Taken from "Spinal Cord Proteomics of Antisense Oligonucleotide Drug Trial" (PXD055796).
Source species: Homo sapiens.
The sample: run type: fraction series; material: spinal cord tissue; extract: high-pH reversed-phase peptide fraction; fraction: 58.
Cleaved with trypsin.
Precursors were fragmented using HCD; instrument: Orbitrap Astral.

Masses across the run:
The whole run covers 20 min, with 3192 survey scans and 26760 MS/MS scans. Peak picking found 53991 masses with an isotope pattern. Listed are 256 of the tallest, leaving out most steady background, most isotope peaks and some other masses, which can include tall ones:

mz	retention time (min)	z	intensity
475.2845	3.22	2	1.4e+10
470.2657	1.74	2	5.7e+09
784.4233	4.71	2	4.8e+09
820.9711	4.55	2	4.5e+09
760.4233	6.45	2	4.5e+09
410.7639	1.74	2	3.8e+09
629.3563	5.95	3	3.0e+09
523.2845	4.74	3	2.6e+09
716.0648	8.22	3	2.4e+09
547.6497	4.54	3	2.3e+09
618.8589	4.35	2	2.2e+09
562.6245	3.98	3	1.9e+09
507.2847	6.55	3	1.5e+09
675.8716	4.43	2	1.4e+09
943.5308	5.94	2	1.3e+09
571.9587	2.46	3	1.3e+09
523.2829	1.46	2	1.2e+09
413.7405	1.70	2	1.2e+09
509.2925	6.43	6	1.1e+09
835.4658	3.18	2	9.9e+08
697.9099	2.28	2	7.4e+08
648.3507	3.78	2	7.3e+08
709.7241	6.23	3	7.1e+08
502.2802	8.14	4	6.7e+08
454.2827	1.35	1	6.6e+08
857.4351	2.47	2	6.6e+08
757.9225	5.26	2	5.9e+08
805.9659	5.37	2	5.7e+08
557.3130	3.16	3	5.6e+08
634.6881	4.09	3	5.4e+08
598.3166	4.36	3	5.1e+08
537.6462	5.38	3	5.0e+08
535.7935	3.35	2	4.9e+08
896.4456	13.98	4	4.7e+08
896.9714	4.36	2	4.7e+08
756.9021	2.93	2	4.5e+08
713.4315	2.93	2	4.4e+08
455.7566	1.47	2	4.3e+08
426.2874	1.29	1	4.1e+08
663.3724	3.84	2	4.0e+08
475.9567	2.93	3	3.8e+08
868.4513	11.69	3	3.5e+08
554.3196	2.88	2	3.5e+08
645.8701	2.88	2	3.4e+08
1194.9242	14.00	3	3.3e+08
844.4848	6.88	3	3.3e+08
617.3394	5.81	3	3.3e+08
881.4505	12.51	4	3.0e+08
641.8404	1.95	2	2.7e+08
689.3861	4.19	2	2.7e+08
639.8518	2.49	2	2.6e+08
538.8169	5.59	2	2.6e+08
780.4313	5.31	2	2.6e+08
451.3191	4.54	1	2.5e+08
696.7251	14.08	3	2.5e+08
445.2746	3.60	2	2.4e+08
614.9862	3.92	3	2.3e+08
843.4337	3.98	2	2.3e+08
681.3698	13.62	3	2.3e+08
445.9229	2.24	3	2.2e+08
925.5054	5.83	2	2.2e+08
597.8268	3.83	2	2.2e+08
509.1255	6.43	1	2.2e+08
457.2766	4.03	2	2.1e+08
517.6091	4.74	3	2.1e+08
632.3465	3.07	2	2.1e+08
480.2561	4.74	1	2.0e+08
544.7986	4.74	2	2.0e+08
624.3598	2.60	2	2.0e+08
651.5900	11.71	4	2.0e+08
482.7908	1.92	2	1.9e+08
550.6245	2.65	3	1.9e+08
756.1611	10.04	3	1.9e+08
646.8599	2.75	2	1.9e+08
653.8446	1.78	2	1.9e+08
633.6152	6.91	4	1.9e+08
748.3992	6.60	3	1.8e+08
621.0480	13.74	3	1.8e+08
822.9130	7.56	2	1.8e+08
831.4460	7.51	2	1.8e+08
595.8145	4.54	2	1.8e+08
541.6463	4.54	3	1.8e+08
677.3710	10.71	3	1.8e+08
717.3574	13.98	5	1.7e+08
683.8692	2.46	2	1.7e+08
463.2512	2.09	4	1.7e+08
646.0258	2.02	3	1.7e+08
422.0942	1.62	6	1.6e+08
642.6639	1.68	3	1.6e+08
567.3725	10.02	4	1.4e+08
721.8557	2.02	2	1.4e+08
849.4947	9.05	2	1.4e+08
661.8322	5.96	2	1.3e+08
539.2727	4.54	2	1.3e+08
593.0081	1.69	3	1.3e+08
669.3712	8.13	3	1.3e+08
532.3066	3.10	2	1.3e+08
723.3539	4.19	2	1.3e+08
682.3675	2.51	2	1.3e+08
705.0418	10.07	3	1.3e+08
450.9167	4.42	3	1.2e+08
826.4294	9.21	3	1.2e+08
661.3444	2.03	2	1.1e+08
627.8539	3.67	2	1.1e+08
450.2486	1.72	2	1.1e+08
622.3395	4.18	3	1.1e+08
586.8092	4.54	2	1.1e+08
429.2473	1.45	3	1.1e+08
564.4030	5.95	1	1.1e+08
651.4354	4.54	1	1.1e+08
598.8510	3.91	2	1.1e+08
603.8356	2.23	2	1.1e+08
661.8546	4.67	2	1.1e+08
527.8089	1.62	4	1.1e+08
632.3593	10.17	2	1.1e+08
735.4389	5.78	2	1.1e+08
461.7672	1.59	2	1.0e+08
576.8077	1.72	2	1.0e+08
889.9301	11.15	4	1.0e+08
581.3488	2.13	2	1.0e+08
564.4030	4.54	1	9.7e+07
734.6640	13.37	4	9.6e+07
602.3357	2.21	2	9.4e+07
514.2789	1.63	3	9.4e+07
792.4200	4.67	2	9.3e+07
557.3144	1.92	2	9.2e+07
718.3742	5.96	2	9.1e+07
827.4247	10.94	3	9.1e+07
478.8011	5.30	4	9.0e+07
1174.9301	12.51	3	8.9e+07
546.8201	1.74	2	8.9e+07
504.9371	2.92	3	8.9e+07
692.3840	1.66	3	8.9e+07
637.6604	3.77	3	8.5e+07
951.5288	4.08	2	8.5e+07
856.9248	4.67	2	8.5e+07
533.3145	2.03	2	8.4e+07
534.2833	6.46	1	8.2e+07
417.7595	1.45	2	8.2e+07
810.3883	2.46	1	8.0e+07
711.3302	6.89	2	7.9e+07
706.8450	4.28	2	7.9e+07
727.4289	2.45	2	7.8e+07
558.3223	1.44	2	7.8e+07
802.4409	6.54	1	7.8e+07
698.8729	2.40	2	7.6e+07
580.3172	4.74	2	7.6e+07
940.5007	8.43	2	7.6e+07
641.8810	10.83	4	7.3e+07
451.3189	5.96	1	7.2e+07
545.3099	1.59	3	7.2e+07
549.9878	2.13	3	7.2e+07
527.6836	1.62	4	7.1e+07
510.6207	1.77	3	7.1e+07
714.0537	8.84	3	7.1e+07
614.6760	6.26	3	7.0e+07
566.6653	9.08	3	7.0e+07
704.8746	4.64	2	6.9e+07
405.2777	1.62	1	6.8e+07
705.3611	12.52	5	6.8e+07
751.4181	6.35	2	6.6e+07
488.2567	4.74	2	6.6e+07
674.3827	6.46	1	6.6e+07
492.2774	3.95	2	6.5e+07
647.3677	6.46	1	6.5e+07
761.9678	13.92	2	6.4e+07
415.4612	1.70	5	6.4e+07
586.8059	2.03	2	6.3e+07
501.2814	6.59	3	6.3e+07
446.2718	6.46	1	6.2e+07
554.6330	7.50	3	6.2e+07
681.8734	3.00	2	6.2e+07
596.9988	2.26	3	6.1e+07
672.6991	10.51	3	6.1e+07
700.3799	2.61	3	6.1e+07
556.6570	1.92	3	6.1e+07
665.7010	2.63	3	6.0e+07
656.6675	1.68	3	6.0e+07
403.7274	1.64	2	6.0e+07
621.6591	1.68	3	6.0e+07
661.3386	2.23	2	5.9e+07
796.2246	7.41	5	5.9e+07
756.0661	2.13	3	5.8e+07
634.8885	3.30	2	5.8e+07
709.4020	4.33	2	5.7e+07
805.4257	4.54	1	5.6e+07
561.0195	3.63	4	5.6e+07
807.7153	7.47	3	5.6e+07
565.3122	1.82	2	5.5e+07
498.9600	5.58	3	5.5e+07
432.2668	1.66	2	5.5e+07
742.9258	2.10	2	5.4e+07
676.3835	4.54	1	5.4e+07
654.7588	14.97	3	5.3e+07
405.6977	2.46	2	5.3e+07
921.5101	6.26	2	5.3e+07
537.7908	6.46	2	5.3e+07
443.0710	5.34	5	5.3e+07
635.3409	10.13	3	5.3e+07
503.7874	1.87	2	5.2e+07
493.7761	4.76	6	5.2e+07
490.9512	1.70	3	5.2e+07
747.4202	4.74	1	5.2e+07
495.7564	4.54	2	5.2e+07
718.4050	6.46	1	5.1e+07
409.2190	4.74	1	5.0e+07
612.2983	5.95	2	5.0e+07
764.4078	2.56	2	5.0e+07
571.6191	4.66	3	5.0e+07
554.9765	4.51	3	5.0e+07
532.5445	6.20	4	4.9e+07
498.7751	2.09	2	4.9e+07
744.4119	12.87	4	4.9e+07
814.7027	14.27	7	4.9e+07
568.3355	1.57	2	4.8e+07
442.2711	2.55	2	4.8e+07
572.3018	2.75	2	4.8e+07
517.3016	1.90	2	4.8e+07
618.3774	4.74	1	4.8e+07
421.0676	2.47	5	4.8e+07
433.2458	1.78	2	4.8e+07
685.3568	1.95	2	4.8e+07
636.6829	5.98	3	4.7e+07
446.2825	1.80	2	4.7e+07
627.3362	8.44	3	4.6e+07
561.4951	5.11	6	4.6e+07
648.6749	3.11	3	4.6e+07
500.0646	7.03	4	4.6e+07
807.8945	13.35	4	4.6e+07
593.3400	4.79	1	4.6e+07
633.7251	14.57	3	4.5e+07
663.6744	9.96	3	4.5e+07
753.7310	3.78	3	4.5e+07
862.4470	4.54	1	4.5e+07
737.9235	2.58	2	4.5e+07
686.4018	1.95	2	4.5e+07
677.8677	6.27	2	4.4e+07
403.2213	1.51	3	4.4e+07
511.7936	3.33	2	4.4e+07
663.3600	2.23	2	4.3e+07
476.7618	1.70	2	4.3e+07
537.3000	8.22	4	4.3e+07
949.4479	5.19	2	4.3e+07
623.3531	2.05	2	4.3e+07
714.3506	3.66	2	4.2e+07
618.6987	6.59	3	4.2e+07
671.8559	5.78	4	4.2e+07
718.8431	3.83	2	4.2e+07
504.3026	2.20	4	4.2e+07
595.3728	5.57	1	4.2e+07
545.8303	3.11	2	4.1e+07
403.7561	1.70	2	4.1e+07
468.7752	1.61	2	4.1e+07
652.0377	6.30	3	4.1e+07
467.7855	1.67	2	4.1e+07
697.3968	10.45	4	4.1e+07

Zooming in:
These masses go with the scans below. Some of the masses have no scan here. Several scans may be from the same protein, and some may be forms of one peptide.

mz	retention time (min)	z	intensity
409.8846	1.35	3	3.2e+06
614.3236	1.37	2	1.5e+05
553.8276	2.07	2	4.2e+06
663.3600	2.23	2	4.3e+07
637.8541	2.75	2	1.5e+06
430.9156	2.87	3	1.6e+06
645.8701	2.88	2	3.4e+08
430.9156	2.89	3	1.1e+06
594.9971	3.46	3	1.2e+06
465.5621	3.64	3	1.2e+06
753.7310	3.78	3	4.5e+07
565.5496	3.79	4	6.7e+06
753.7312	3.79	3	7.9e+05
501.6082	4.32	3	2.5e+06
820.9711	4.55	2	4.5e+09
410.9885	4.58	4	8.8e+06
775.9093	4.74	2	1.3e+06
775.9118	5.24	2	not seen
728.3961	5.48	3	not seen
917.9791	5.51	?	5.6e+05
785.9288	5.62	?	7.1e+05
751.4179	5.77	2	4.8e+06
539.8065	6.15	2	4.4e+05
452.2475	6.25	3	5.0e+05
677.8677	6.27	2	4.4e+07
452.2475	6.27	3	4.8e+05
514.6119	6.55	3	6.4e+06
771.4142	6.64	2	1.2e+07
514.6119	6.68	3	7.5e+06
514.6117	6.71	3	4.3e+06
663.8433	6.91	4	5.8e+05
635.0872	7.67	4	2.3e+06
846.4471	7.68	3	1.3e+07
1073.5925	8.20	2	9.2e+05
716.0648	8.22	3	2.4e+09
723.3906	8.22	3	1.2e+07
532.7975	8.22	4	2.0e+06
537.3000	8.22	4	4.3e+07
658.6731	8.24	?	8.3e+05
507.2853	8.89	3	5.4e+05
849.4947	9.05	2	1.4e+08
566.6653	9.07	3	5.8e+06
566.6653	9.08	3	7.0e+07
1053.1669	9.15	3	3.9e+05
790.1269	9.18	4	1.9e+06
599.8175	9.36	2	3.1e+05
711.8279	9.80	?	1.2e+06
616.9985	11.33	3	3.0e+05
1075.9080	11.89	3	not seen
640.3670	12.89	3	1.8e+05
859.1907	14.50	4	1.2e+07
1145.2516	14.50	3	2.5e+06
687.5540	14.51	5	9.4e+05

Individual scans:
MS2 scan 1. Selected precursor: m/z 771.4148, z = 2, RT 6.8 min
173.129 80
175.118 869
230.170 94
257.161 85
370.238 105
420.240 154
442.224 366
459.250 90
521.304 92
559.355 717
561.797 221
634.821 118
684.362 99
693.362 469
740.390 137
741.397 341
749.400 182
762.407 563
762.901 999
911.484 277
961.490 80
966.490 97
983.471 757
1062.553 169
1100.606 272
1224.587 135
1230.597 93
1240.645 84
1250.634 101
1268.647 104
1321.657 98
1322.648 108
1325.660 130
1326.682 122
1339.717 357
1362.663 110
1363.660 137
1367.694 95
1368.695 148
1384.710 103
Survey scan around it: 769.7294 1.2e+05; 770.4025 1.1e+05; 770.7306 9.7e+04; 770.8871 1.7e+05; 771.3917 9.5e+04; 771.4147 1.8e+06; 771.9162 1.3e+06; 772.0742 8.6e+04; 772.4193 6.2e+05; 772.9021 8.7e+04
Best candidate: (tmtpro)-DNLAQDLATVR, carrying a sodium ion in place of a proton (+21.982 Da) at an undetermined site, 90%
Source protein: Glial fibrillary acidic protein (GFAP, P14136)
Fragment assignments: 175.118: y1 | 257.161: y2-NH3 | 442.224: b1 | 559.355: y5 | 740.390: b4 | 762.407: precursor-H2O^2 | 762.901: precursor-NH3^2 | 983.471: b6 | 1100.606: y10 | 1240.645: a9 | 1250.634: b9-H2O | 1268.647: b9 | 1339.717: a10 | 1367.694: b10 | 1368.695: b10 M+1

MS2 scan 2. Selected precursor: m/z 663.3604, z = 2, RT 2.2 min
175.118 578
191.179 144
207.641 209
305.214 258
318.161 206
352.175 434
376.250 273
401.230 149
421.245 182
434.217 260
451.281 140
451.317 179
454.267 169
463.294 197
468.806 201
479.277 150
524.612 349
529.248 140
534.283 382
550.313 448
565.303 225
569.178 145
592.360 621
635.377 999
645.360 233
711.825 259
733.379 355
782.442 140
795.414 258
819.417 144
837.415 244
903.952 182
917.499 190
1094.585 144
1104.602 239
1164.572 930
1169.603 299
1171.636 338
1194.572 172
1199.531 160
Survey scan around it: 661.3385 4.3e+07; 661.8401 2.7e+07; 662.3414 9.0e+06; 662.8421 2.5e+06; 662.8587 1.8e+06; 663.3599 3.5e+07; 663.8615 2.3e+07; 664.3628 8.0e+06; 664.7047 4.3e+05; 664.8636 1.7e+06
Best candidate: (tmtpro)-AENNLAAYR, 65% / another sequence or form, 35%
Source protein: Glial fibrillary acidic protein (GFAP, P14136), if the peptide is right
Fragment assignments: 175.118: y1 | 305.214: cleaved tag | 376.250: b1 | 733.379: b4 | 917.499: b6

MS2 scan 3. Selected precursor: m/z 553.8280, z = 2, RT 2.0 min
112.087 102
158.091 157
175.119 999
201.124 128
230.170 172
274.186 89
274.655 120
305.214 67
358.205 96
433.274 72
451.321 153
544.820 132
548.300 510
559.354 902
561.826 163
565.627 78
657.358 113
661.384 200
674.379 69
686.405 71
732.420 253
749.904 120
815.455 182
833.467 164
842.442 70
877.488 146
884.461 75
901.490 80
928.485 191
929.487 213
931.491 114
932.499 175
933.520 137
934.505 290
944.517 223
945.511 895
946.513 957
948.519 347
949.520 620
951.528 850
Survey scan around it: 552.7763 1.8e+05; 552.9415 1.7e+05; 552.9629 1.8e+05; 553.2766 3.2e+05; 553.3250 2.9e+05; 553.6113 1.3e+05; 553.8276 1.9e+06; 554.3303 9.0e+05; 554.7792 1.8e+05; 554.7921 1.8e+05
Against scan 1, the neutral mass is about 435.17 Da lighter. The peaks in common include that scan's y1 and y5. Moved by the same mass: scan 1's b6 to 548.300 (b2 here), b9 to 833.467 (b5 here).
Best candidate: (tmtpro)-QDLATVR, 99%
Source protein: Glial fibrillary acidic protein (GFAP, P14136)
Fragment assignments: 112.087: immonium R-NH3 | 158.091: y1-NH3 | 175.119: y1 | 274.186: y2 | 305.214: cleaved tag | 358.205: y3-NH3 | 433.274: b1 | 544.820: precursor-H2O^2 | 548.300: b2 | 559.354: y5 | 657.358: y6-NH3 | 661.384: b3 | 674.379: y6 | 732.420: b4 | 815.455: b5-H2O | 833.467: b5

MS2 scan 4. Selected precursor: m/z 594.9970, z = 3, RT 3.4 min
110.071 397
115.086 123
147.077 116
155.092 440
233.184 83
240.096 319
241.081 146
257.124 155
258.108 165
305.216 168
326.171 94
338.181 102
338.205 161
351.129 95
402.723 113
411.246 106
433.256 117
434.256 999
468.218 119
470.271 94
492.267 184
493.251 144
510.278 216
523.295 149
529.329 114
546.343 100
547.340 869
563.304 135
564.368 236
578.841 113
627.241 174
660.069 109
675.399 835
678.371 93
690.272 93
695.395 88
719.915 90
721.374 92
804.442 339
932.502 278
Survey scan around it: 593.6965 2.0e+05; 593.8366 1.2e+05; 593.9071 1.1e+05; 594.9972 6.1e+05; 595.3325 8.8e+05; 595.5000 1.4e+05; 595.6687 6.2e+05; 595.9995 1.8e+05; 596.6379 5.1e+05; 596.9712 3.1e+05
Best candidate: (tmtpro)-ELQEQLARQQVH, 75% / another sequence or form, 25%
Source protein: Glial fibrillary acidic protein (GFAP, P14136), if the peptide is right
Fragment assignments: 110.071: immonium H | 240.096: int(QE-H2O) | 257.124: int(QQ) | 258.108: int(QE) | 305.216: cleaved tag | 434.256: b1 | 493.251: y4-H2O | 529.329: b2-H2O | 547.340: b2 | 675.399: b3 | 721.374: y6-NH3 | 804.442: b4 | 932.502: b5

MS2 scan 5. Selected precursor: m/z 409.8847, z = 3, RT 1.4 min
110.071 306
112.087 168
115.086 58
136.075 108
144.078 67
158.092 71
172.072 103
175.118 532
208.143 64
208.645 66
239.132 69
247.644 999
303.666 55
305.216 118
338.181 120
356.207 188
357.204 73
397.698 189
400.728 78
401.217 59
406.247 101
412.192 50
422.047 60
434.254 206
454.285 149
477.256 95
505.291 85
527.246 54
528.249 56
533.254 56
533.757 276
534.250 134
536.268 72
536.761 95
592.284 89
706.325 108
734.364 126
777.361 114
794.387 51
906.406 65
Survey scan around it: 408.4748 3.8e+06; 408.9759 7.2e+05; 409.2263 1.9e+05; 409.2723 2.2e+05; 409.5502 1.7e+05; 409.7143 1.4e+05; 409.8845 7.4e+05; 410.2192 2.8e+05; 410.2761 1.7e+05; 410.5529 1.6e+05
Best candidate: (tmtpro)-EANDYRR, 90%
Source protein: Glial fibrillary acidic protein (GFAP, P14136)
Fragment assignments: 112.087: immonium R-NH3 | 136.075: immonium Y | 158.092: y1-NH3 | 175.118: y1 | 239.132: y3-NH3^2 | 247.644: y3^2 | 397.698: y6^2 | 434.254: b1 | 477.256: y3-NH3 | 505.291: b2 | 592.284: y4-NH3 | 706.325: y5-NH3 | 734.364: b4 | 777.361: y6-NH3 | 794.387: y6

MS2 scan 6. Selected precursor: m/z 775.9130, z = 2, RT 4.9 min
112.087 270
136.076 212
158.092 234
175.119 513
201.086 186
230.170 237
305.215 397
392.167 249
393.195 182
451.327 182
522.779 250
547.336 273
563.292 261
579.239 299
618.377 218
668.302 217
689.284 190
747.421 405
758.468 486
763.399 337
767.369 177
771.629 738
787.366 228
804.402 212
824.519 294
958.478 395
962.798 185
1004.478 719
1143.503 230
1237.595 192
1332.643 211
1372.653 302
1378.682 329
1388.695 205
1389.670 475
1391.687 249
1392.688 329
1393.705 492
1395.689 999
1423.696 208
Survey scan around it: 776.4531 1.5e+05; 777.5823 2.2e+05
Best candidate: (tmtpro)-LEAEN(-nh3)NLAAYR, 25% / (tmtpro)-LEAENN(-nh3)LAAYR, 25% / another sequence or form, 50%
Source protein: Glial fibrillary acidic protein (GFAP, P14136), if the peptide is right
Fragment assignments for the leading candidate: 112.087: immonium R-NH3 | 136.076: immonium Y | 158.092: y1-NH3 | 175.119: y1 | 305.215: cleaved tag | 547.336: b2 | 618.377: b3 | 747.421: b4 | 787.366: y7-NH3 | 804.402: y7 | 958.478: b6 | 1004.478: y9

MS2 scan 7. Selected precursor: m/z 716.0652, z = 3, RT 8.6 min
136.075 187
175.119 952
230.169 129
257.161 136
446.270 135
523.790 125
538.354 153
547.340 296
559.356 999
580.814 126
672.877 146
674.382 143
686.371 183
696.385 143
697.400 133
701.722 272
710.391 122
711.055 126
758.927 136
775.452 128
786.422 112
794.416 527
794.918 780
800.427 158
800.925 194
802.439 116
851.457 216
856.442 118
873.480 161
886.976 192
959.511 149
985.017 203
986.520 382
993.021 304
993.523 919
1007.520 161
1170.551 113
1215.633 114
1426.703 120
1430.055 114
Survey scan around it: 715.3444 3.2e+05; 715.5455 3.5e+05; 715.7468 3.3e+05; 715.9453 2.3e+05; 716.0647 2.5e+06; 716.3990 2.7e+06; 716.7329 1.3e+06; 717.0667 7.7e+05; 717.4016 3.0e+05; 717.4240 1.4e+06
Against scan 3, this peptide measures about 1039.53 Da heavier. The peaks in common include that scan's y1, y5 and y6.
Best candidate: (tmtpro)-LEVERDNLAQDLATVR, 99%
Source protein: Glial fibrillary acidic protein (GFAP, P14136)
Fragment assignments: 175.119: y1 | 257.161: y2-NH3 | 446.270: y4 | 523.790: b6^2 | 547.340: b2 | 559.356: y5 | 580.814: b7^2 | 672.877: b9^2 | 674.382: y6 | 686.371: y12^2 | 710.391: precursor-NH3^3 | 775.452: b4 | 794.416: b11^2 | 794.918: b11^2 M+1 | 800.427: y14^2 | 800.925: y14^2 M+1 | 802.439: y7 | 856.442: y8-NH3 | 873.480: y8 | 1215.633: y11

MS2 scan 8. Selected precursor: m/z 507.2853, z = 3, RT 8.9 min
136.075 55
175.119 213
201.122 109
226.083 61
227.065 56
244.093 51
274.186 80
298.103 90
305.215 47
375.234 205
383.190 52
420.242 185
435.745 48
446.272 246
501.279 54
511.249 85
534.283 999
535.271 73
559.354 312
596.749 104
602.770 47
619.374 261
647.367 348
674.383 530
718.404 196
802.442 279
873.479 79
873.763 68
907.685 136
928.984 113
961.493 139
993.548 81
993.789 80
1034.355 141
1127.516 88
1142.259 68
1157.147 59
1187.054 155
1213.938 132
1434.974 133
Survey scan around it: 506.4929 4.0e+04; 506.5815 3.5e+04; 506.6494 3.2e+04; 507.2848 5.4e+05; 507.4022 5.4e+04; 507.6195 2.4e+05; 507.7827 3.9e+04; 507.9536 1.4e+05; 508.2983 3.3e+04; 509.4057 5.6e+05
Relative to scan 1, the neutral mass is about 21.98 Da lighter. Recurring here: that scan's y1 and y5. Moved by the same mass: scan 1's b1 to 420.242, b4 to 718.404, b6 to 961.493.
Best candidate: (tmtpro)-DNLAQDLATVR, 99%
Source protein: Glial fibrillary acidic protein (GFAP, P14136)
Fragment assignments: 175.119: y1 | 201.122: int(TV) | 244.093: int(QD) | 274.186: y2 | 305.215: cleaved tag | 375.234: y3 | 420.242: b1 | 446.272: y4 | 501.279: precursor-H2O^3 | 534.283: b2 | 559.354: y5 | 619.374: a3 | 647.367: b3 | 674.383: y6 | 718.404: b4 | 802.442: y7 | 873.479: y8 | 961.493: b6

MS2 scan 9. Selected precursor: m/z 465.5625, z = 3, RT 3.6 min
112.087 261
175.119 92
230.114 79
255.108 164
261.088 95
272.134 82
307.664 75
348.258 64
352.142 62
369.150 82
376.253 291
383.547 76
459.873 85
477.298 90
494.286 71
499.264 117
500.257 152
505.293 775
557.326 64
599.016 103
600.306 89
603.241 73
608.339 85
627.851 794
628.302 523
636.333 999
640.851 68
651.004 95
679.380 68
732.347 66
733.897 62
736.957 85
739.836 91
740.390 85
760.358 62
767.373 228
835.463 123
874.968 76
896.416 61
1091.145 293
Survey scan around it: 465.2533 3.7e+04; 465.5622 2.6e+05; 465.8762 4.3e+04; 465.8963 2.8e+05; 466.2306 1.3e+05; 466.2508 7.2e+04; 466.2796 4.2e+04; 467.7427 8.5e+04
Best candidate: (tmtpro)-AEMMELND(-h2o)R, 90%
Source protein: Glial fibrillary acidic protein (GFAP, P14136)
Fragment assignments: 112.087: immonium R-NH3 | 175.119: y1 | 255.108: y2-NH3 | 261.088: int(EM) | 272.134: y2 | 348.258: a1 | 369.150: y3-NH3 | 376.253: b1 | 477.298: a2 | 499.264: y4 | 505.293: b2 | 608.339: a3 | 628.302: y5 | 636.333: b3 | 767.373: b4 | 896.416: b5

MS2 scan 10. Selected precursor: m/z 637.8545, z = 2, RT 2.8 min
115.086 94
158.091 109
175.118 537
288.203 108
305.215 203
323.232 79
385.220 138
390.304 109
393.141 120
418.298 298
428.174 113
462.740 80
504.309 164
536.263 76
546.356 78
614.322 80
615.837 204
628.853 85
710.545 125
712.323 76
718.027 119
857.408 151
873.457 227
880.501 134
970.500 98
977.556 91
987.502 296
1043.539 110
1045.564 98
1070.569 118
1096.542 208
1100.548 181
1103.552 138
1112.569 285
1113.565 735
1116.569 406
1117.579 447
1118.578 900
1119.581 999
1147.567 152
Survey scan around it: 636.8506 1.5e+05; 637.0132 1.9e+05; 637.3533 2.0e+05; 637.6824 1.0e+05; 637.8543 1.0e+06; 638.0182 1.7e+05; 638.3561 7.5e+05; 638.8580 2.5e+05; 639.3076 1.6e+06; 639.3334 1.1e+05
Best candidate: (tmtpro)-LQDET(-h2o)NLR, 55% / (tmtpro)-LQDE(-h2o)TNLR, 25% / (tmtpro)-LQD(-h2o)ETNLR, 10%
Source protein: Glial fibrillary acidic protein (GFAP, P14136)
Fragment assignments for the leading candidate: 158.091: y1-NH3 | 175.118: y1 | 288.203: y2 | 305.215: cleaved tag | 385.220: y3-NH3 | 390.304: a1 | 418.298: b1 | 546.356: b2 | 614.322: y5 | 628.853: precursor-H2O^2 | 712.323: y6-NH3 | 857.408: y7 | 873.457: b5 | 987.502: b6

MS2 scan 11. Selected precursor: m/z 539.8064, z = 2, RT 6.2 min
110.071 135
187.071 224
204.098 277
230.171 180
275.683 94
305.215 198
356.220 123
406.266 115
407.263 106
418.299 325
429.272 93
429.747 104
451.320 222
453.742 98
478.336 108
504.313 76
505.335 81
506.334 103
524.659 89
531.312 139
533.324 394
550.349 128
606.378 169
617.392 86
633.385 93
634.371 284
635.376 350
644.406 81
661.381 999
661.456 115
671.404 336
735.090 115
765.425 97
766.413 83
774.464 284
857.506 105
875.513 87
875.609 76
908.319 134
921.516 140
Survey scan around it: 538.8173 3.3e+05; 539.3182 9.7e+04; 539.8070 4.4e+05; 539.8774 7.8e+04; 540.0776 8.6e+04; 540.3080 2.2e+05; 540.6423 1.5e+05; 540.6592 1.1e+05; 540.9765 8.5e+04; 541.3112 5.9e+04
Best candidate: (tmtpro)-LDQLTAN, 95%
Source protein: Glial fibrillary acidic protein (GFAP, P14136)
Fragment assignments: 187.071: y2-NH3 | 204.098: y2 | 305.215: cleaved tag | 418.299: b1 | 533.324: b2 | 633.385: a3 | 661.381: b3 | 774.464: b4 | 857.506: b5-H2O | 875.513: b5

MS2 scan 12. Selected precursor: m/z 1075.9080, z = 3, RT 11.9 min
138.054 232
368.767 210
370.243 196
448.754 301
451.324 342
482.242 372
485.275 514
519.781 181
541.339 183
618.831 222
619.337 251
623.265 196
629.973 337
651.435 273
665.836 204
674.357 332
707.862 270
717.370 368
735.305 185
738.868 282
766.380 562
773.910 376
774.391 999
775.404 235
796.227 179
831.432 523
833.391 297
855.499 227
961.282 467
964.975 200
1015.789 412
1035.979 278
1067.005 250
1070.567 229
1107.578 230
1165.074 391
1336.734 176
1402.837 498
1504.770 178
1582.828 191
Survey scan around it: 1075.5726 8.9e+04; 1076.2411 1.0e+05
Best candidate: (tmtpro)-HVREAASYQ(deam)EALARLEEEGQSLK(tmtpro) isolated at M+2, 50% / another sequence or form, 50%
Source protein: Glial fibrillary acidic protein (GFAP, P14136), if the peptide is right
Fragment assignments: 451.324: y1 | 519.781: b7-NH3^2 | 541.339: b2 | 651.435: y3 | 665.836: b9-NH3^2 | 674.357: b9^2 | 738.868: b10^2 | 773.910: y11-NH3^2 | 774.391: b11^2 | 1336.734: y9

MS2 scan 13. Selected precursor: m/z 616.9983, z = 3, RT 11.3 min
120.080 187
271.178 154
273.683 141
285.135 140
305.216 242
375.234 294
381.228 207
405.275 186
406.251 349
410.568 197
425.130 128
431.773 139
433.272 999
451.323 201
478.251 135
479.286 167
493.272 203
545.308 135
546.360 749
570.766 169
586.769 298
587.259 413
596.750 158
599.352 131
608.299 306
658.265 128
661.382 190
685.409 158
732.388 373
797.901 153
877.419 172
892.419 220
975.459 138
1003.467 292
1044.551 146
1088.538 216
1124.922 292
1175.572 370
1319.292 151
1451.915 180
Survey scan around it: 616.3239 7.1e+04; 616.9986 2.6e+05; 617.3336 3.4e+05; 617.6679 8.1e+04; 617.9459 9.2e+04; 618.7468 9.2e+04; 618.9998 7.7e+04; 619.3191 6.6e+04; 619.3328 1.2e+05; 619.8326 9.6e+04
Best candidate: no peptide assigned

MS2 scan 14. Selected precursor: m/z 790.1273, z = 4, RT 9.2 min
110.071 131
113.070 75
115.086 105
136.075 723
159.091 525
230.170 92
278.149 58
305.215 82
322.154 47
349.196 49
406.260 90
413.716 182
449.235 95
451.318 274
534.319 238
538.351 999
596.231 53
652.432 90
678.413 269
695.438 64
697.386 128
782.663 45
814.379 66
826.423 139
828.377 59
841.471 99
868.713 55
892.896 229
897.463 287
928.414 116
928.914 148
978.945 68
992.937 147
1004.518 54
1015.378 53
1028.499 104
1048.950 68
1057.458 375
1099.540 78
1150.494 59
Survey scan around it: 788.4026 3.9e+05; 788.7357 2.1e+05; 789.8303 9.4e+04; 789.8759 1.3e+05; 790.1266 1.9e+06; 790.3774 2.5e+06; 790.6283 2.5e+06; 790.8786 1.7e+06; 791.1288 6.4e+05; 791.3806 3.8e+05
Best candidate: (tmtpro)-TQYEAMASSNMHEAEEWYR(cit)SK(tmtpro), 90%
Source protein: Glial fibrillary acidic protein (GFAP, P14136)
Fragment assignments: 110.071: immonium H | 136.075: immonium Y | 159.091: immonium W | 305.215: cleaved tag | 406.260: b1 | 451.318: y1 | 534.319: b2 | 538.351: y2 | 678.413: y3-NH3 | 695.438: y3 | 697.386: b3 | 826.423: b4 | 828.377: b12^2 | 841.471: y4-NH3 | 892.896: b13^2 | 897.463: b5 | 928.414: b14^2 | 928.914: b14^2 M+1 | 992.937: b15^2 | 1028.499: b6 | 1048.950: b16-NH3^2 | 1057.458: b16^2 | 1099.540: b7 | 1150.494: b17^2

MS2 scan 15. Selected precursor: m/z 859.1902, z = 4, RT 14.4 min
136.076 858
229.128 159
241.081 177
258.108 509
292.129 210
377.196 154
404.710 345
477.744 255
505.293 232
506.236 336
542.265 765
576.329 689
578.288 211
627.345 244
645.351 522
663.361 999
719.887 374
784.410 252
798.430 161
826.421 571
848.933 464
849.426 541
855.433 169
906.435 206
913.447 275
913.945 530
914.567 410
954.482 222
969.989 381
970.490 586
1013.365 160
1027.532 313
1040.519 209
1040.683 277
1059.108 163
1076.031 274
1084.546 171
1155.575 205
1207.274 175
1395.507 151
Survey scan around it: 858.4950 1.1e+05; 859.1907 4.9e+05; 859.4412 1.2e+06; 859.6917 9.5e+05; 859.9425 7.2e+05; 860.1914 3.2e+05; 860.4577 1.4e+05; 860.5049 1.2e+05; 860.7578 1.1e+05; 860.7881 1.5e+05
Best candidate: (tmtpro)-EAASYQEALAR(cit)LEEEGQSLK(tmtpro)DEMAR, 99%
Source protein: Glial fibrillary acidic protein (GFAP, P14136)
Fragment assignments: 136.076: immonium Y | 229.128: y2-NH3 | 258.108: int(QE) | 292.129: int(YQ) | 377.196: y3 | 505.293: b2 | 506.236: y4 | 576.329: b3 | 627.345: y8^2 | 645.351: b4-H2O | 663.361: b4 | 719.887: y10^2 | 784.410: y11^2 | 798.430: a5 | 826.421: b5 | 848.933: y12^2 | 913.447: y13^2 | 913.945: y13^2 M+1 | 954.482: b6 | 969.989: y14^2 | 970.490: y14^2 M+1

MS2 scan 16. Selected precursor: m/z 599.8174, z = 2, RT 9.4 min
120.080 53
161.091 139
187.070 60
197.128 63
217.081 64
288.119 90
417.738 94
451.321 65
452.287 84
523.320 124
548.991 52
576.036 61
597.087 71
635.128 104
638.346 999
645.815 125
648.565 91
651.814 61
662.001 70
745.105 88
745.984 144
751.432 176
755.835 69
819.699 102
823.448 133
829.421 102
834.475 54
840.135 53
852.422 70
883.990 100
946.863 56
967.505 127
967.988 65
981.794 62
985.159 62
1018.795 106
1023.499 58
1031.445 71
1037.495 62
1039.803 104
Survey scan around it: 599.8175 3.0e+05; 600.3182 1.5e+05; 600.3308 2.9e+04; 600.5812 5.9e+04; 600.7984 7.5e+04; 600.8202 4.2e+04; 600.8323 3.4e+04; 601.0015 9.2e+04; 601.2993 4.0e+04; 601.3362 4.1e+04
Best candidate: (tmtpro)-FADLTDAAA, 99%
Source protein: Glial fibrillary acidic protein (GFAP, P14136)
Fragment assignments: 120.080: immonium F | 161.091: y2 | 187.070: int(AD) | 217.081: int(TD) | 288.119: int(TDA) | 452.287: b1 | 523.320: b2 | 638.346: b3 | 751.432: b4 | 834.475: b5-H2O | 967.505: b6

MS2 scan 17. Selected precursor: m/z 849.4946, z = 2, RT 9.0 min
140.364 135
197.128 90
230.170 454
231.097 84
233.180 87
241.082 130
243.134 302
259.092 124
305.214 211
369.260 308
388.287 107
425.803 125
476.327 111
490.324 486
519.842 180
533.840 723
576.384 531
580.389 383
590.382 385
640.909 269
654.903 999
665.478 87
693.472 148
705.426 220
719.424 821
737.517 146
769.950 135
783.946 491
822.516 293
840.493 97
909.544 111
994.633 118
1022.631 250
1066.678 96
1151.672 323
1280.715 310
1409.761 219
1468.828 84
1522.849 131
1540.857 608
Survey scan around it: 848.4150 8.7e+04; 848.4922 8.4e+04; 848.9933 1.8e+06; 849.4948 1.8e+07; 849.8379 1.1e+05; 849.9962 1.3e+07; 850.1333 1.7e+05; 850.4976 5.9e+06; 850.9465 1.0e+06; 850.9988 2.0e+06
Best candidate: (tmtpro)-K(tmtpro)IESLEEEI, 99%
Source protein: Glial fibrillary acidic protein (GFAP, P14136)
Fragment assignments: 243.134: y2-H2O | 305.214: cleaved tag | 533.840: b4^2 | 590.382: b5^2 | 654.903: b6^2 | 719.424: b7^2 | 737.517: b1 | 783.946: b8^2 | 840.493: precursor-H2O^2 | 1066.678: b4

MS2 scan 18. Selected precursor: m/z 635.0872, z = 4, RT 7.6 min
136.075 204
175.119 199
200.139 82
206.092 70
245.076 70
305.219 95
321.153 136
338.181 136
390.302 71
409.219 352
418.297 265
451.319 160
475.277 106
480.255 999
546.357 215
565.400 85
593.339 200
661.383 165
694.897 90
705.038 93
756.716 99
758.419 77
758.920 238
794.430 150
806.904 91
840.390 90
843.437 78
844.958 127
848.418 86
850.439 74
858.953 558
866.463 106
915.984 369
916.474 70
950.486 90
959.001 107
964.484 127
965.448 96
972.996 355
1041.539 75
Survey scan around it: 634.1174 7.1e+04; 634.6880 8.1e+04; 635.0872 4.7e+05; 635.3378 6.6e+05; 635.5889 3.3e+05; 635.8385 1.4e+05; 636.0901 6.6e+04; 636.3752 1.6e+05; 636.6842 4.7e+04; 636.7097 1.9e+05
Best candidate: (tmtpro)-LQDETNLRLEAENNLAAYR, 99%
Source protein: Glial fibrillary acidic protein (GFAP, P14136)
Fragment assignments: 136.075: immonium Y | 175.119: y1 | 245.076: int(DE) | 321.153: y2-NH3 | 338.181: y2 | 390.302: a1 | 409.219: y3 | 418.297: b1 | 480.255: y4 | 546.357: b2 | 593.339: y5 | 661.383: b3 | 758.920: b10^2 | 794.430: b11^2 | 850.439: b12-NH3^2 | 858.953: b12^2 | 915.984: b13^2 | 964.484: b14-NH3^2 | 972.996: b14^2

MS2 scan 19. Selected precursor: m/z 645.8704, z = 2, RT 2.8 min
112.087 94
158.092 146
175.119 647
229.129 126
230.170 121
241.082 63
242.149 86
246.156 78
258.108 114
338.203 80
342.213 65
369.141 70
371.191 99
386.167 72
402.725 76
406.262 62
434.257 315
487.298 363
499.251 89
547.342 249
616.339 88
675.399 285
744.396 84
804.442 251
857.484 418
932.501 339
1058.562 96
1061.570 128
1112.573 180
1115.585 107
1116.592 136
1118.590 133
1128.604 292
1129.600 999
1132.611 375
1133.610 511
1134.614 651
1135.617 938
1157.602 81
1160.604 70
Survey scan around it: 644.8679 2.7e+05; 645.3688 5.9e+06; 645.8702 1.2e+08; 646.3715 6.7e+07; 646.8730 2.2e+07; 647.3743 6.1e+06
Best candidate: (tmtpro)-ELQEQLAR, 99%
Source protein: Glial fibrillary acidic protein (GFAP, P14136)
Fragment assignments: 112.087: immonium R-NH3 | 158.092: y1-NH3 | 175.119: y1 | 229.129: y2-NH3 | 246.156: y2 | 342.213: y3-NH3 | 371.191: int(LQE) | 386.167: int(QEQ) | 406.262: a1 | 434.257: b1 | 487.298: y4 | 499.251: int(LQEQ) | 547.342: b2 | 616.339: y5 | 675.399: b3 | 744.396: y6 | 804.442: b4 | 857.484: y7 | 932.501: b5

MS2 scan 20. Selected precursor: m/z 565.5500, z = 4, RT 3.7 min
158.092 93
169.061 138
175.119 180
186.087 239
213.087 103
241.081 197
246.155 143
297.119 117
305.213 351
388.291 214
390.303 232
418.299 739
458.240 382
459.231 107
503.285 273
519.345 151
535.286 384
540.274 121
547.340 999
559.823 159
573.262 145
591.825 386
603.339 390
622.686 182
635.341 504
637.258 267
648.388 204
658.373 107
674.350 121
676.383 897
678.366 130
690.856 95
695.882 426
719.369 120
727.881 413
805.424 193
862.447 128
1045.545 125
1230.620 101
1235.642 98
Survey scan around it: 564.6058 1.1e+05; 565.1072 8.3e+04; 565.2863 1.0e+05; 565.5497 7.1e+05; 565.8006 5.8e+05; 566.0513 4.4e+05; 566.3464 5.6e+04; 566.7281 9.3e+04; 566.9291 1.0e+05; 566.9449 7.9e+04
Best candidate: (tmtpro)-LEEEGQSLK(tmtpro)DEM(ox)AR, 99%
Source protein: Glial fibrillary acidic protein (GFAP, P14136)
Fragment assignments: 158.092: y1-NH3 | 175.119: y1 | 186.087: int(GQ) | 246.155: y2 | 305.213: cleaved tag | 390.303: a1 | 418.299: b1 | 503.285: y6-CH4SO^2 | 519.345: a2 | 535.286: y6^2 | 547.340: b2 | 559.823: y7-CH4SO^2 | 573.262: y5-CH4SO | 591.825: y7^2 | 603.339: y8-CH4SO^2 | 635.341: y8^2 | 637.258: y5 | 648.388: a3 | 658.373: b3-H2O | 676.383: b3 | 690.856: y9-NH3^2 | 695.882: y10-CH4SO^2 | 719.369: y10-NH3^2 | 727.881: y10^2 | 805.424: b4 | 862.447: b5

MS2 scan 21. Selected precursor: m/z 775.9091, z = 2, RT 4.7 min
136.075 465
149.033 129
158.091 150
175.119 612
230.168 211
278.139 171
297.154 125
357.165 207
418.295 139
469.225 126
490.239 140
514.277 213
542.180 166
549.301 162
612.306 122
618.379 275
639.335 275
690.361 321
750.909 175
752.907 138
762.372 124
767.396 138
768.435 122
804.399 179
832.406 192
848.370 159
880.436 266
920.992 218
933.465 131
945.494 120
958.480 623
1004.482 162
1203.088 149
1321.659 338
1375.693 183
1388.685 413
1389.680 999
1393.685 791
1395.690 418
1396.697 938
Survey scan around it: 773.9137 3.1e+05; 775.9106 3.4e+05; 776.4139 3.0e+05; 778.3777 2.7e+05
Best candidate: (tmtpro)-LEAENN(-nh3)LAAYR, 55% / (tmtpro)-LEAEN(-nh3)NLAAYR, 20% / another sequence or form, 25%
Source protein: Glial fibrillary acidic protein (GFAP, P14136), if the peptide is right
Fragment assignments for the leading candidate: 136.075: immonium Y | 158.091: y1-NH3 | 175.119: y1 | 418.295: b1 | 618.379: b3 | 690.361: y6 | 767.396: precursor-NH3^2 | 804.399: y7 | 958.480: b6 | 1004.482: y9

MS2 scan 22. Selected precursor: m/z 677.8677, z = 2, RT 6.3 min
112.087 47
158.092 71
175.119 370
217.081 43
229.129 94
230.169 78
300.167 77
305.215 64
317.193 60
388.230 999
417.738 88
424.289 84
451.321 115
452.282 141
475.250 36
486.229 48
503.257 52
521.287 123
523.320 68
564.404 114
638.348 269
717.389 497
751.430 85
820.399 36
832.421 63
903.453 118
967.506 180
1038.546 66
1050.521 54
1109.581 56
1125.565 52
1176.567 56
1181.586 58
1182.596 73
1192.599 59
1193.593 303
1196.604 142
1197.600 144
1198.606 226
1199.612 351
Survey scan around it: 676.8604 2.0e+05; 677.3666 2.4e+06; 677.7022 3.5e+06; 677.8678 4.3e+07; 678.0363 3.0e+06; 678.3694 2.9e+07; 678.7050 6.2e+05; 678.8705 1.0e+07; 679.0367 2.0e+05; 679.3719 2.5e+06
Against scan 16, this peptide measures about 156.10 Da heavier. Recurring here: that scan's b1, b2, b3, b4 and b6. Moved by the same mass: scan 16's y2 to 317.193 (y3 here).
Best candidate: (tmtpro)-FADLTDAAAR, 99%
Source protein: Glial fibrillary acidic protein (GFAP, P14136)
Fragment assignments: 112.087: immonium R-NH3 | 158.092: y1-NH3 | 175.119: y1 | 217.081: int(TD) | 229.129: y2-NH3 | 300.167: y3-NH3 | 305.215: cleaved tag | 317.193: y3 | 388.230: y4 | 424.289: a1 | 452.282: b1 | 486.229: y5-NH3 | 503.257: y5 | 523.320: b2 | 638.348: b3 | 717.389: y7 | 751.430: b4 | 832.421: y8 | 903.453: y9 | 967.506: b6 | 1038.546: b7 | 1109.581: b8

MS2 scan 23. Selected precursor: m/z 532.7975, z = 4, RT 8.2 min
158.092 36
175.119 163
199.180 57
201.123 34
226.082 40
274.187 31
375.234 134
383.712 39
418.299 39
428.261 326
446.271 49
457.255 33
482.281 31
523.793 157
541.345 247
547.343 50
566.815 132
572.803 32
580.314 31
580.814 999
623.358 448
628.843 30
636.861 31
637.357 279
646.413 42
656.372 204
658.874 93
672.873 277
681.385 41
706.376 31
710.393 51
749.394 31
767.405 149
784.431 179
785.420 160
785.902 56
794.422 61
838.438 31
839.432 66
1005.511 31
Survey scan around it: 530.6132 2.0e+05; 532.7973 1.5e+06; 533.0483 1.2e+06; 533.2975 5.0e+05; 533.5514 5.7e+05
Best candidate: unassigned

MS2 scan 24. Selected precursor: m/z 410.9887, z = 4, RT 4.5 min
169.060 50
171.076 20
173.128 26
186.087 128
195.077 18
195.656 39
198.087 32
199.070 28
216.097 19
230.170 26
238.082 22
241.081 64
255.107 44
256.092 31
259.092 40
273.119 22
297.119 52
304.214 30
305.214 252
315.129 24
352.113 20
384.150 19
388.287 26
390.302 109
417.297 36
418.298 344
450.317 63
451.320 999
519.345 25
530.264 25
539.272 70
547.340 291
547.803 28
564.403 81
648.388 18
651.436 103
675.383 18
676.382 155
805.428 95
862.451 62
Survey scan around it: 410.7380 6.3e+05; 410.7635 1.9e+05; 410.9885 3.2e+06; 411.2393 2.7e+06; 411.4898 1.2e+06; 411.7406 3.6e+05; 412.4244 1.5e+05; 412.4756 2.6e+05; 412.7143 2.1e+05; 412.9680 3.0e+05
Relative to scan 20, the neutral mass is about 618.25 Da lighter. The peaks in common include scan 20's b1, b2, b3, b4 and b5.
Best candidate: (tmtpro)-LEEEGQSLK(tmtpro), 99%
Source protein: Glial fibrillary acidic protein (GFAP, P14136)
Fragment assignments: 186.087: int(GQ) | 198.087: int(QS-H2O) | 216.097: int(QS) | 241.081: int(EE-H2O) | 255.107: int(GQS-H2O) | 259.092: int(EE) | 273.119: int(GQS) | 297.119: int(EGQ-H2O) | 305.214: cleaved tag | 315.129: int(EGQ) | 390.302: a1 | 418.298: b1 | 451.320: y1 | 519.345: a2 | 547.340: b2 | 547.803: y7^2 | 564.403: y2 | 648.388: a3 | 651.436: y3 | 676.382: b3 | 805.428: b4 | 862.451: b5

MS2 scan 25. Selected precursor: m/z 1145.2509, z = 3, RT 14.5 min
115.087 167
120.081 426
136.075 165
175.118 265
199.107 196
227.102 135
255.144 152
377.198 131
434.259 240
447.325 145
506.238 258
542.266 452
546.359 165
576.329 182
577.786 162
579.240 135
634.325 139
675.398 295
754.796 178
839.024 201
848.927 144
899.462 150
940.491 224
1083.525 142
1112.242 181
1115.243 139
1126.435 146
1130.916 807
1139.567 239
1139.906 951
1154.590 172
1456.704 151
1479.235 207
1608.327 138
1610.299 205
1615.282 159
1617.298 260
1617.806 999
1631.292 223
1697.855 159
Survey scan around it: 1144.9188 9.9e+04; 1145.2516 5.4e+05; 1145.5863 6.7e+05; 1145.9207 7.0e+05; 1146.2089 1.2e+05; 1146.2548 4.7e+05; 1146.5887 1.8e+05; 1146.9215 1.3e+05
The same neutral mass as scan 15, at another charge and at about the same time. A modification may sit on another residue here, which would move the fragments between the two sites. Recurring here: scan 15's b3, y3 and y4.
Best candidate: (tmtpro)-EAASYQEALARLEEEGQ(deam)SLK(tmtpro)DEMAR, 80% / (tmtpro)-EAASYQEALARLEEEGQSLK(tmtpro)DEMAR isolated at M+1, 10%
Source protein: Glial fibrillary acidic protein (GFAP, P14136)
Fragment assignments for the leading candidate: 136.075: immonium Y | 175.118: y1 | 377.198: y3 | 434.259: b1 | 506.238: y4 | 576.329: b3 | 1083.525: b7 | 1139.567: precursor-NH3^3 | 1456.704: y23-NH3^2

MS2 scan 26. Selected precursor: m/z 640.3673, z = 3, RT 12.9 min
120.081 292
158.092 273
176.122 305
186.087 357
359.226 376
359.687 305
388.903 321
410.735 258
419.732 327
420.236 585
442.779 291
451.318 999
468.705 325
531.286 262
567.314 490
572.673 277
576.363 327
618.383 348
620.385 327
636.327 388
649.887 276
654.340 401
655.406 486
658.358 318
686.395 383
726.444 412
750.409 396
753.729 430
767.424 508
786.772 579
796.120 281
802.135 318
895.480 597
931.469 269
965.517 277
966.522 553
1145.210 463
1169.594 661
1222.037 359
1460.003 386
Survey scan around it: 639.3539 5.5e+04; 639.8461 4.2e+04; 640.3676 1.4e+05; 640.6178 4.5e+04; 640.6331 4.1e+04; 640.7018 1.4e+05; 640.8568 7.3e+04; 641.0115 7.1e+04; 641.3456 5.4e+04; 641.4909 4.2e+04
Best candidate: (tmtpro)-DFSLAGALNAGFK(tmtpro), 99%
Source protein: Glial fibrillary acidic protein (GFAP, P14136)
Fragment assignments: 120.081: immonium F | 420.236: b1 | 451.318: y1 | 636.327: b3-H2O | 654.340: b3 | 655.406: y3 | 726.444: y4 | 767.424: b4 | 895.480: b6 | 966.522: b7

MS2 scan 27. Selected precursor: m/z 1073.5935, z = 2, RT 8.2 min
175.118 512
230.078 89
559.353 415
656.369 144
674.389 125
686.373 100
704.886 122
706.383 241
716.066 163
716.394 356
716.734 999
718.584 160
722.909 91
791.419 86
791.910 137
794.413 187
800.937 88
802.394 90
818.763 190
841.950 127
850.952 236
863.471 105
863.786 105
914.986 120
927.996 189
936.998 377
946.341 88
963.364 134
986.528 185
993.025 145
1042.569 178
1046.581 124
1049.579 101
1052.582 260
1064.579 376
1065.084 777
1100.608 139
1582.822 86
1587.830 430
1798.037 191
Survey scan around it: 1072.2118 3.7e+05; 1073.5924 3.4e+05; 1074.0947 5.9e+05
Same neutral mass as scan 7, at another charge and at about the same time. Shared peaks include scan 7's b11^2, y1, y5, y6 and y12^2.
Best candidate: (tmtpro)-LEVERDNLAQDLATVR, 90%
Source protein: Glial fibrillary acidic protein (GFAP, P14136)
Fragment assignments: 175.118: y1 | 230.078: int(DN) | 559.353: y5 | 656.369: y6-H2O | 674.389: y6 | 686.373: y12^2 | 791.419: y14-H2O^2 | 791.910: y14-NH3^2 | 794.413: b11^2 | 841.950: b12-H2O^2 | 850.952: b12^2 | 927.996: b14-H2O^2 | 936.998: b14^2 | 986.528: b15^2 | 1046.581: b6 | 1064.579: precursor-H2O^2 | 1065.084: precursor-NH3^2 | 1100.608: y10 | 1582.822: y14-NH3 | 1587.830: b11

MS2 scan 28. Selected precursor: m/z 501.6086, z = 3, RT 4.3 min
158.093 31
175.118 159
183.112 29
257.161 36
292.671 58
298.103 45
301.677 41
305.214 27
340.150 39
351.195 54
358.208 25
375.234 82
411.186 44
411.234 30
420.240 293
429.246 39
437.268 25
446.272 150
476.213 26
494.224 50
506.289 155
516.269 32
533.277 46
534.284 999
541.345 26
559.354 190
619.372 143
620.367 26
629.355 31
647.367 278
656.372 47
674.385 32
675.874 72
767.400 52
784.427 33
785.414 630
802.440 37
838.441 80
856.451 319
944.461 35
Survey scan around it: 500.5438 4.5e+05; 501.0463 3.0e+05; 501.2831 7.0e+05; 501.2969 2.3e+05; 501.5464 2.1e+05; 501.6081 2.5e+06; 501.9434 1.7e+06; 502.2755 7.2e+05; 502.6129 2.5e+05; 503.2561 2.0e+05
Best candidate: (tmtpro)-DNLAQ(-nh3)DLATVR, 25% / another sequence or form, 75%
Source protein: Glial fibrillary acidic protein (GFAP, P14136), if the peptide is right
Fragment assignments: 158.093: y1-NH3 | 175.118: y1 | 257.161: y2-NH3 | 298.103: int(AQ(-nh3)D) | 305.214: cleaved tag | 340.150: int(Q(-nh3)DL) | 358.208: y3-NH3 | 375.234: y3 | 411.186: int(LAQ(-nh3)D) | 420.240: b1 | 429.246: y4-NH3 | 446.272: y4 | 506.289: a2 | 516.269: b2-H2O | 534.284: b2 | 541.345: y5-H2O | 559.354: y5 | 619.372: a3 | 629.355: b3-H2O | 647.367: b3 | 656.372: y6-H2O | 674.385: y6 | 767.400: y7-H2O | 785.414: y7 | 838.441: y8-H2O | 856.451: y8 | 944.461: b6

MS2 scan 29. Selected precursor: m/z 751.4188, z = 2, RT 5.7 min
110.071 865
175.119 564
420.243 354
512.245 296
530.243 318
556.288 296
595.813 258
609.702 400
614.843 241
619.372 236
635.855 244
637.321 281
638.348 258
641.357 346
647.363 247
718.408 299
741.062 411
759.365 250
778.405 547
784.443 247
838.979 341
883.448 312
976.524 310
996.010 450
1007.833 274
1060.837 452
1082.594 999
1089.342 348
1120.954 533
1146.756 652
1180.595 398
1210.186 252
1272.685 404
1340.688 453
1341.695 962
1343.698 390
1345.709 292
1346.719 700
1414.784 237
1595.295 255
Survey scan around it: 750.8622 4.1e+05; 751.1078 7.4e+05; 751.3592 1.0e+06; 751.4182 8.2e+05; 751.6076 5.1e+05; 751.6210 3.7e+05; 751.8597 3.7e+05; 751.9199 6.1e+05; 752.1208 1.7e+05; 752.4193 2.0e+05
Best candidate: (tmtpro)-DNLAQDLAT(-h2o)VR, 25% / (tmtpro)-DNLAQD(-h2o)LATVR, 10% / another sequence or form, 65%
Source protein: Glial fibrillary acidic protein (GFAP, P14136), if the peptide is right
Fragment assignments for the leading candidate: 175.119: y1 | 420.243: b1 | 619.372: a3 | 647.363: b3 | 718.408: b4 | 784.443: y7 | 1082.594: y10

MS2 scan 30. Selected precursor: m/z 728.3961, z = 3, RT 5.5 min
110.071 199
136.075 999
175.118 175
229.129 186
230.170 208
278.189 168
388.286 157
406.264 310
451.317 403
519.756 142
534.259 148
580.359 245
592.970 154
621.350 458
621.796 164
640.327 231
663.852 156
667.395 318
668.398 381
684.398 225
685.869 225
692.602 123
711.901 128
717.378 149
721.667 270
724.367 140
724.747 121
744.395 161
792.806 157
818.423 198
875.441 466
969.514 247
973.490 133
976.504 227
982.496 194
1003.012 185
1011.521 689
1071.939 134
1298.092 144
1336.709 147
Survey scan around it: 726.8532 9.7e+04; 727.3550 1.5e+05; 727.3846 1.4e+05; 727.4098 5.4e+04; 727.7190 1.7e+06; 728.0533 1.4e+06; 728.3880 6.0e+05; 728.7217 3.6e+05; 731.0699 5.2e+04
Best candidate: (tmtpro)-IHEEEVRELQEQLAR, 99%
Source protein: Glial fibrillary acidic protein (GFAP, P14136)
Fragment assignments: 110.071: immonium H | 175.118: y1 | 229.129: y2-NH3 | 621.350: y10^2 | 663.852: b8^2 | 684.398: b3 | 685.869: y11^2 | 744.395: y6 | 969.514: b13^2

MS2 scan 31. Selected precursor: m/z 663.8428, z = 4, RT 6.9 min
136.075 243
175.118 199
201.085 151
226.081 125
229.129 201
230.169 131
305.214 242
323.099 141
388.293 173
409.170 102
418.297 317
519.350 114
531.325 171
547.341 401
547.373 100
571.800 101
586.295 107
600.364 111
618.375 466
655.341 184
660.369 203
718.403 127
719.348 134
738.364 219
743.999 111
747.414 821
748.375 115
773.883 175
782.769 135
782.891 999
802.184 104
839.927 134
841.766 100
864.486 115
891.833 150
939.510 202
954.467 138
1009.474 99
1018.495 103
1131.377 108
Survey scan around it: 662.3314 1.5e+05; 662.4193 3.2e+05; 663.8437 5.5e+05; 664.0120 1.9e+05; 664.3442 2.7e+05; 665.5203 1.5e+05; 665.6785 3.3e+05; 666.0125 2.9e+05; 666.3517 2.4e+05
Best candidate: (tmtpro)-LEAENNLAAYRQEADEATLAR, 90%
Source protein: Glial fibrillary acidic protein (GFAP, P14136)
Fragment assignments: 136.075: immonium Y | 175.118: y1 | 201.085: int(EA) | 229.129: y2-NH3 | 305.214: cleaved tag | 418.297: b1 | 519.350: a2 | 531.325: y5 | 547.341: b2 | 600.364: b3-H2O | 618.375: b3 | 660.369: y6 | 738.364: y13-H2O^2 | 747.414: b4 | 773.883: y14-H2O^2 | 782.891: y14^2 | 1009.474: y18-NH3^2

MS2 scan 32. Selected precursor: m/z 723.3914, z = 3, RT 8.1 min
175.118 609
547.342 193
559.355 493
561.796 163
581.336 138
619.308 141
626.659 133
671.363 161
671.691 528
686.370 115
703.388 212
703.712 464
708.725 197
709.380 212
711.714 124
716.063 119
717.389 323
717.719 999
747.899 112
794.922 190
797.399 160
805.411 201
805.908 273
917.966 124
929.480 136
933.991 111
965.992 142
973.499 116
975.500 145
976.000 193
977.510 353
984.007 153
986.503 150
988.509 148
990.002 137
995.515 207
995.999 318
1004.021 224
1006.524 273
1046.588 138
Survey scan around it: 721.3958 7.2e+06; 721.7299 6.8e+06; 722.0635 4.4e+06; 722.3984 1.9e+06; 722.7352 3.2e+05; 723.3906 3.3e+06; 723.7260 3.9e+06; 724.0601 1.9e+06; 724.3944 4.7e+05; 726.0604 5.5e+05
Best candidate: (tmtpro)-LEVERDNLAQDLATVR and a sodium ion in place of a proton (+21.982 Da), position not fixed by the fragments, 35% / another sequence or form, 65%
Source protein: Glial fibrillary acidic protein (GFAP, P14136), if the peptide is right
Fragment assignments: 175.118: y1 | 547.342: b2 | 559.355: y5 | 561.796: y10^2 | 619.308: y11^2 | 717.389: precursor-H2O^3 | 717.719: precursor-NH3^3 | 805.411: b11^2 | 805.908: b11^2 M+1 | 988.509: b15-H2O^2 | 1046.588: b6

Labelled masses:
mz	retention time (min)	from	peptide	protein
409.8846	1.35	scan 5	(tmtpro)-EANDYRR	GFAP
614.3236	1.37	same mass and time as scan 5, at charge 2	(tmtpro)-EANDYRR	GFAP
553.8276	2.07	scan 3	(tmtpro)-QDLATVR	GFAP
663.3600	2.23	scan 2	(tmtpro)-AENNLAAYR (uncertain)	GFAP, if the peptide is right
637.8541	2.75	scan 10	(tmtpro)-LQDET(-h2o)NLR (site uncertain)	GFAP
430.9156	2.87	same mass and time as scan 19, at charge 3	(tmtpro)-ELQEQLAR	GFAP
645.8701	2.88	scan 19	(tmtpro)-ELQEQLAR	GFAP
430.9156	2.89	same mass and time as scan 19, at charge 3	(tmtpro)-ELQEQLAR	GFAP
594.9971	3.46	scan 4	(tmtpro)-ELQEQLARQQVH (uncertain)	GFAP, if the peptide is right
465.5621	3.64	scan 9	(tmtpro)-AEMMELND(-h2o)R	GFAP
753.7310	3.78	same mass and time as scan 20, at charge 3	(tmtpro)-LEEEGQSLK(tmtpro)DEM(ox)AR	GFAP
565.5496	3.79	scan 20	(tmtpro)-LEEEGQSLK(tmtpro)DEM(ox)AR	GFAP
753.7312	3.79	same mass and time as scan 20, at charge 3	(tmtpro)-LEEEGQSLK(tmtpro)DEM(ox)AR	GFAP
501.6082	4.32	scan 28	(tmtpro)-DNLAQ(-nh3)DLATVR (only a guess)	GFAP, if the peptide is right
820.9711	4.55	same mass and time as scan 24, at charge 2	(tmtpro)-LEEEGQSLK(tmtpro)	GFAP
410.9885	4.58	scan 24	(tmtpro)-LEEEGQSLK(tmtpro)	GFAP
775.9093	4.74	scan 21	(tmtpro)-LEAENN(-nh3)LAAYR (uncertain)	GFAP, if the peptide is right
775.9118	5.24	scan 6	(tmtpro)-LEAEN(-nh3)NLAAYR (only a guess)	GFAP, if the peptide is right
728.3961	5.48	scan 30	(tmtpro)-IHEEEVRELQEQLAR	GFAP
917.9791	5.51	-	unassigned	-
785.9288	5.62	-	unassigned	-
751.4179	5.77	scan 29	(tmtpro)-DNLAQDLAT(-h2o)VR (only a guess)	GFAP, if the peptide is right
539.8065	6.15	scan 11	(tmtpro)-LDQLTAN	GFAP
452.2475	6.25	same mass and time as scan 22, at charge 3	(tmtpro)-FADLTDAAAR	GFAP
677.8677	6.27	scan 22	(tmtpro)-FADLTDAAAR	GFAP
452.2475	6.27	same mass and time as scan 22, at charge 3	(tmtpro)-FADLTDAAAR	GFAP
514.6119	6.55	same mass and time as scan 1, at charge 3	(tmtpro)-DNLAQDLATVR with a sodium ion in place of a proton (+21.982 Da); the site is not settled	GFAP
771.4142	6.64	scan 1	(tmtpro)-DNLAQDLATVR and a sodium ion in place of a proton (+21.982 Da), position not fixed by the fragments	GFAP
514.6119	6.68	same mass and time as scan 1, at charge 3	(tmtpro)-DNLAQDLATVR plus a sodium ion in place of a proton (+21.982 Da), site not determined	GFAP
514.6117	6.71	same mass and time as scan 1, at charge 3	(tmtpro)-DNLAQDLATVR + a sodium ion in place of a proton (+21.982 Da) (site open)	GFAP
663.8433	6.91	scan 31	(tmtpro)-LEAENNLAAYRQEADEATLAR	GFAP
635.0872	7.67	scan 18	(tmtpro)-LQDETNLRLEAENNLAAYR	GFAP
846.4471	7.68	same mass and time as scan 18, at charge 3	(tmtpro)-LQDETNLRLEAENNLAAYR	GFAP
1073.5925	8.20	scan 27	(tmtpro)-LEVERDNLAQDLATVR	GFAP
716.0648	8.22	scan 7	(tmtpro)-LEVERDNLAQDLATVR	GFAP
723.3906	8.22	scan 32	(tmtpro)-LEVERDNLAQDLATVR + a sodium ion in place of a proton (+21.982 Da) (site open) (only a guess)	GFAP, if the peptide is right
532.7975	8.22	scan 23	unassigned	-
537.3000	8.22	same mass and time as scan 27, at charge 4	(tmtpro)-LEVERDNLAQDLATVR	GFAP
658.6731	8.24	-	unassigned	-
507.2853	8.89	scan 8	(tmtpro)-DNLAQDLATVR	GFAP
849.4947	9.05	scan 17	(tmtpro)-K(tmtpro)IESLEEEI	GFAP
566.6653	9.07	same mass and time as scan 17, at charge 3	(tmtpro)-K(tmtpro)IESLEEEI	GFAP
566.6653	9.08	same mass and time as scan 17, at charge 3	(tmtpro)-K(tmtpro)IESLEEEI	GFAP
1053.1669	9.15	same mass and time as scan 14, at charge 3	(tmtpro)-TQYEAMASSNMHEAEEWYR(cit)SK(tmtpro)	GFAP
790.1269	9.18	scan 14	(tmtpro)-TQYEAMASSNMHEAEEWYR(cit)SK(tmtpro)	GFAP
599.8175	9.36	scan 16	(tmtpro)-FADLTDAAA	GFAP
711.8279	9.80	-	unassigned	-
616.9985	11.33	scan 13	unassigned	-
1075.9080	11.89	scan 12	(tmtpro)-HVREAASYQ(deam)EALARLEEEGQSLK(tmtpro) isolated at M+2 (only a guess)	GFAP, if the peptide is right
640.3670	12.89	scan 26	(tmtpro)-DFSLAGALNAGFK(tmtpro)	GFAP
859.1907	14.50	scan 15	(tmtpro)-EAASYQEALAR(cit)LEEEGQSLK(tmtpro)DEMAR	GFAP
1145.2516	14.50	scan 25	(tmtpro)-EAASYQEALARLEEEGQ(deam)SLK(tmtpro)DEMAR (uncertain)	GFAP
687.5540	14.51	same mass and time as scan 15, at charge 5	(tmtpro)-EAASYQEALAR(cit)LEEEGQSLK(tmtpro)DEMAR	GFAP

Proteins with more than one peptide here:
- Scans 1, 3, 5, 7, 8, 9, 10, 11, 14, 15, 16, 17, 18, 19, 20, 22, 24, 25, 26, 27, 30 and 31: 19 peptides of Glial fibrillary acidic protein (GFAP, P14136). These scans cover residues 51-63, 71-79, 127-133, 137-152, 155-183, 189-197, 203-217, 240-270, 281-287 and 320-344 of its 432 residues. Scans 2, 4, 6, 12, 21, 28, 29 and 32 may belong here too.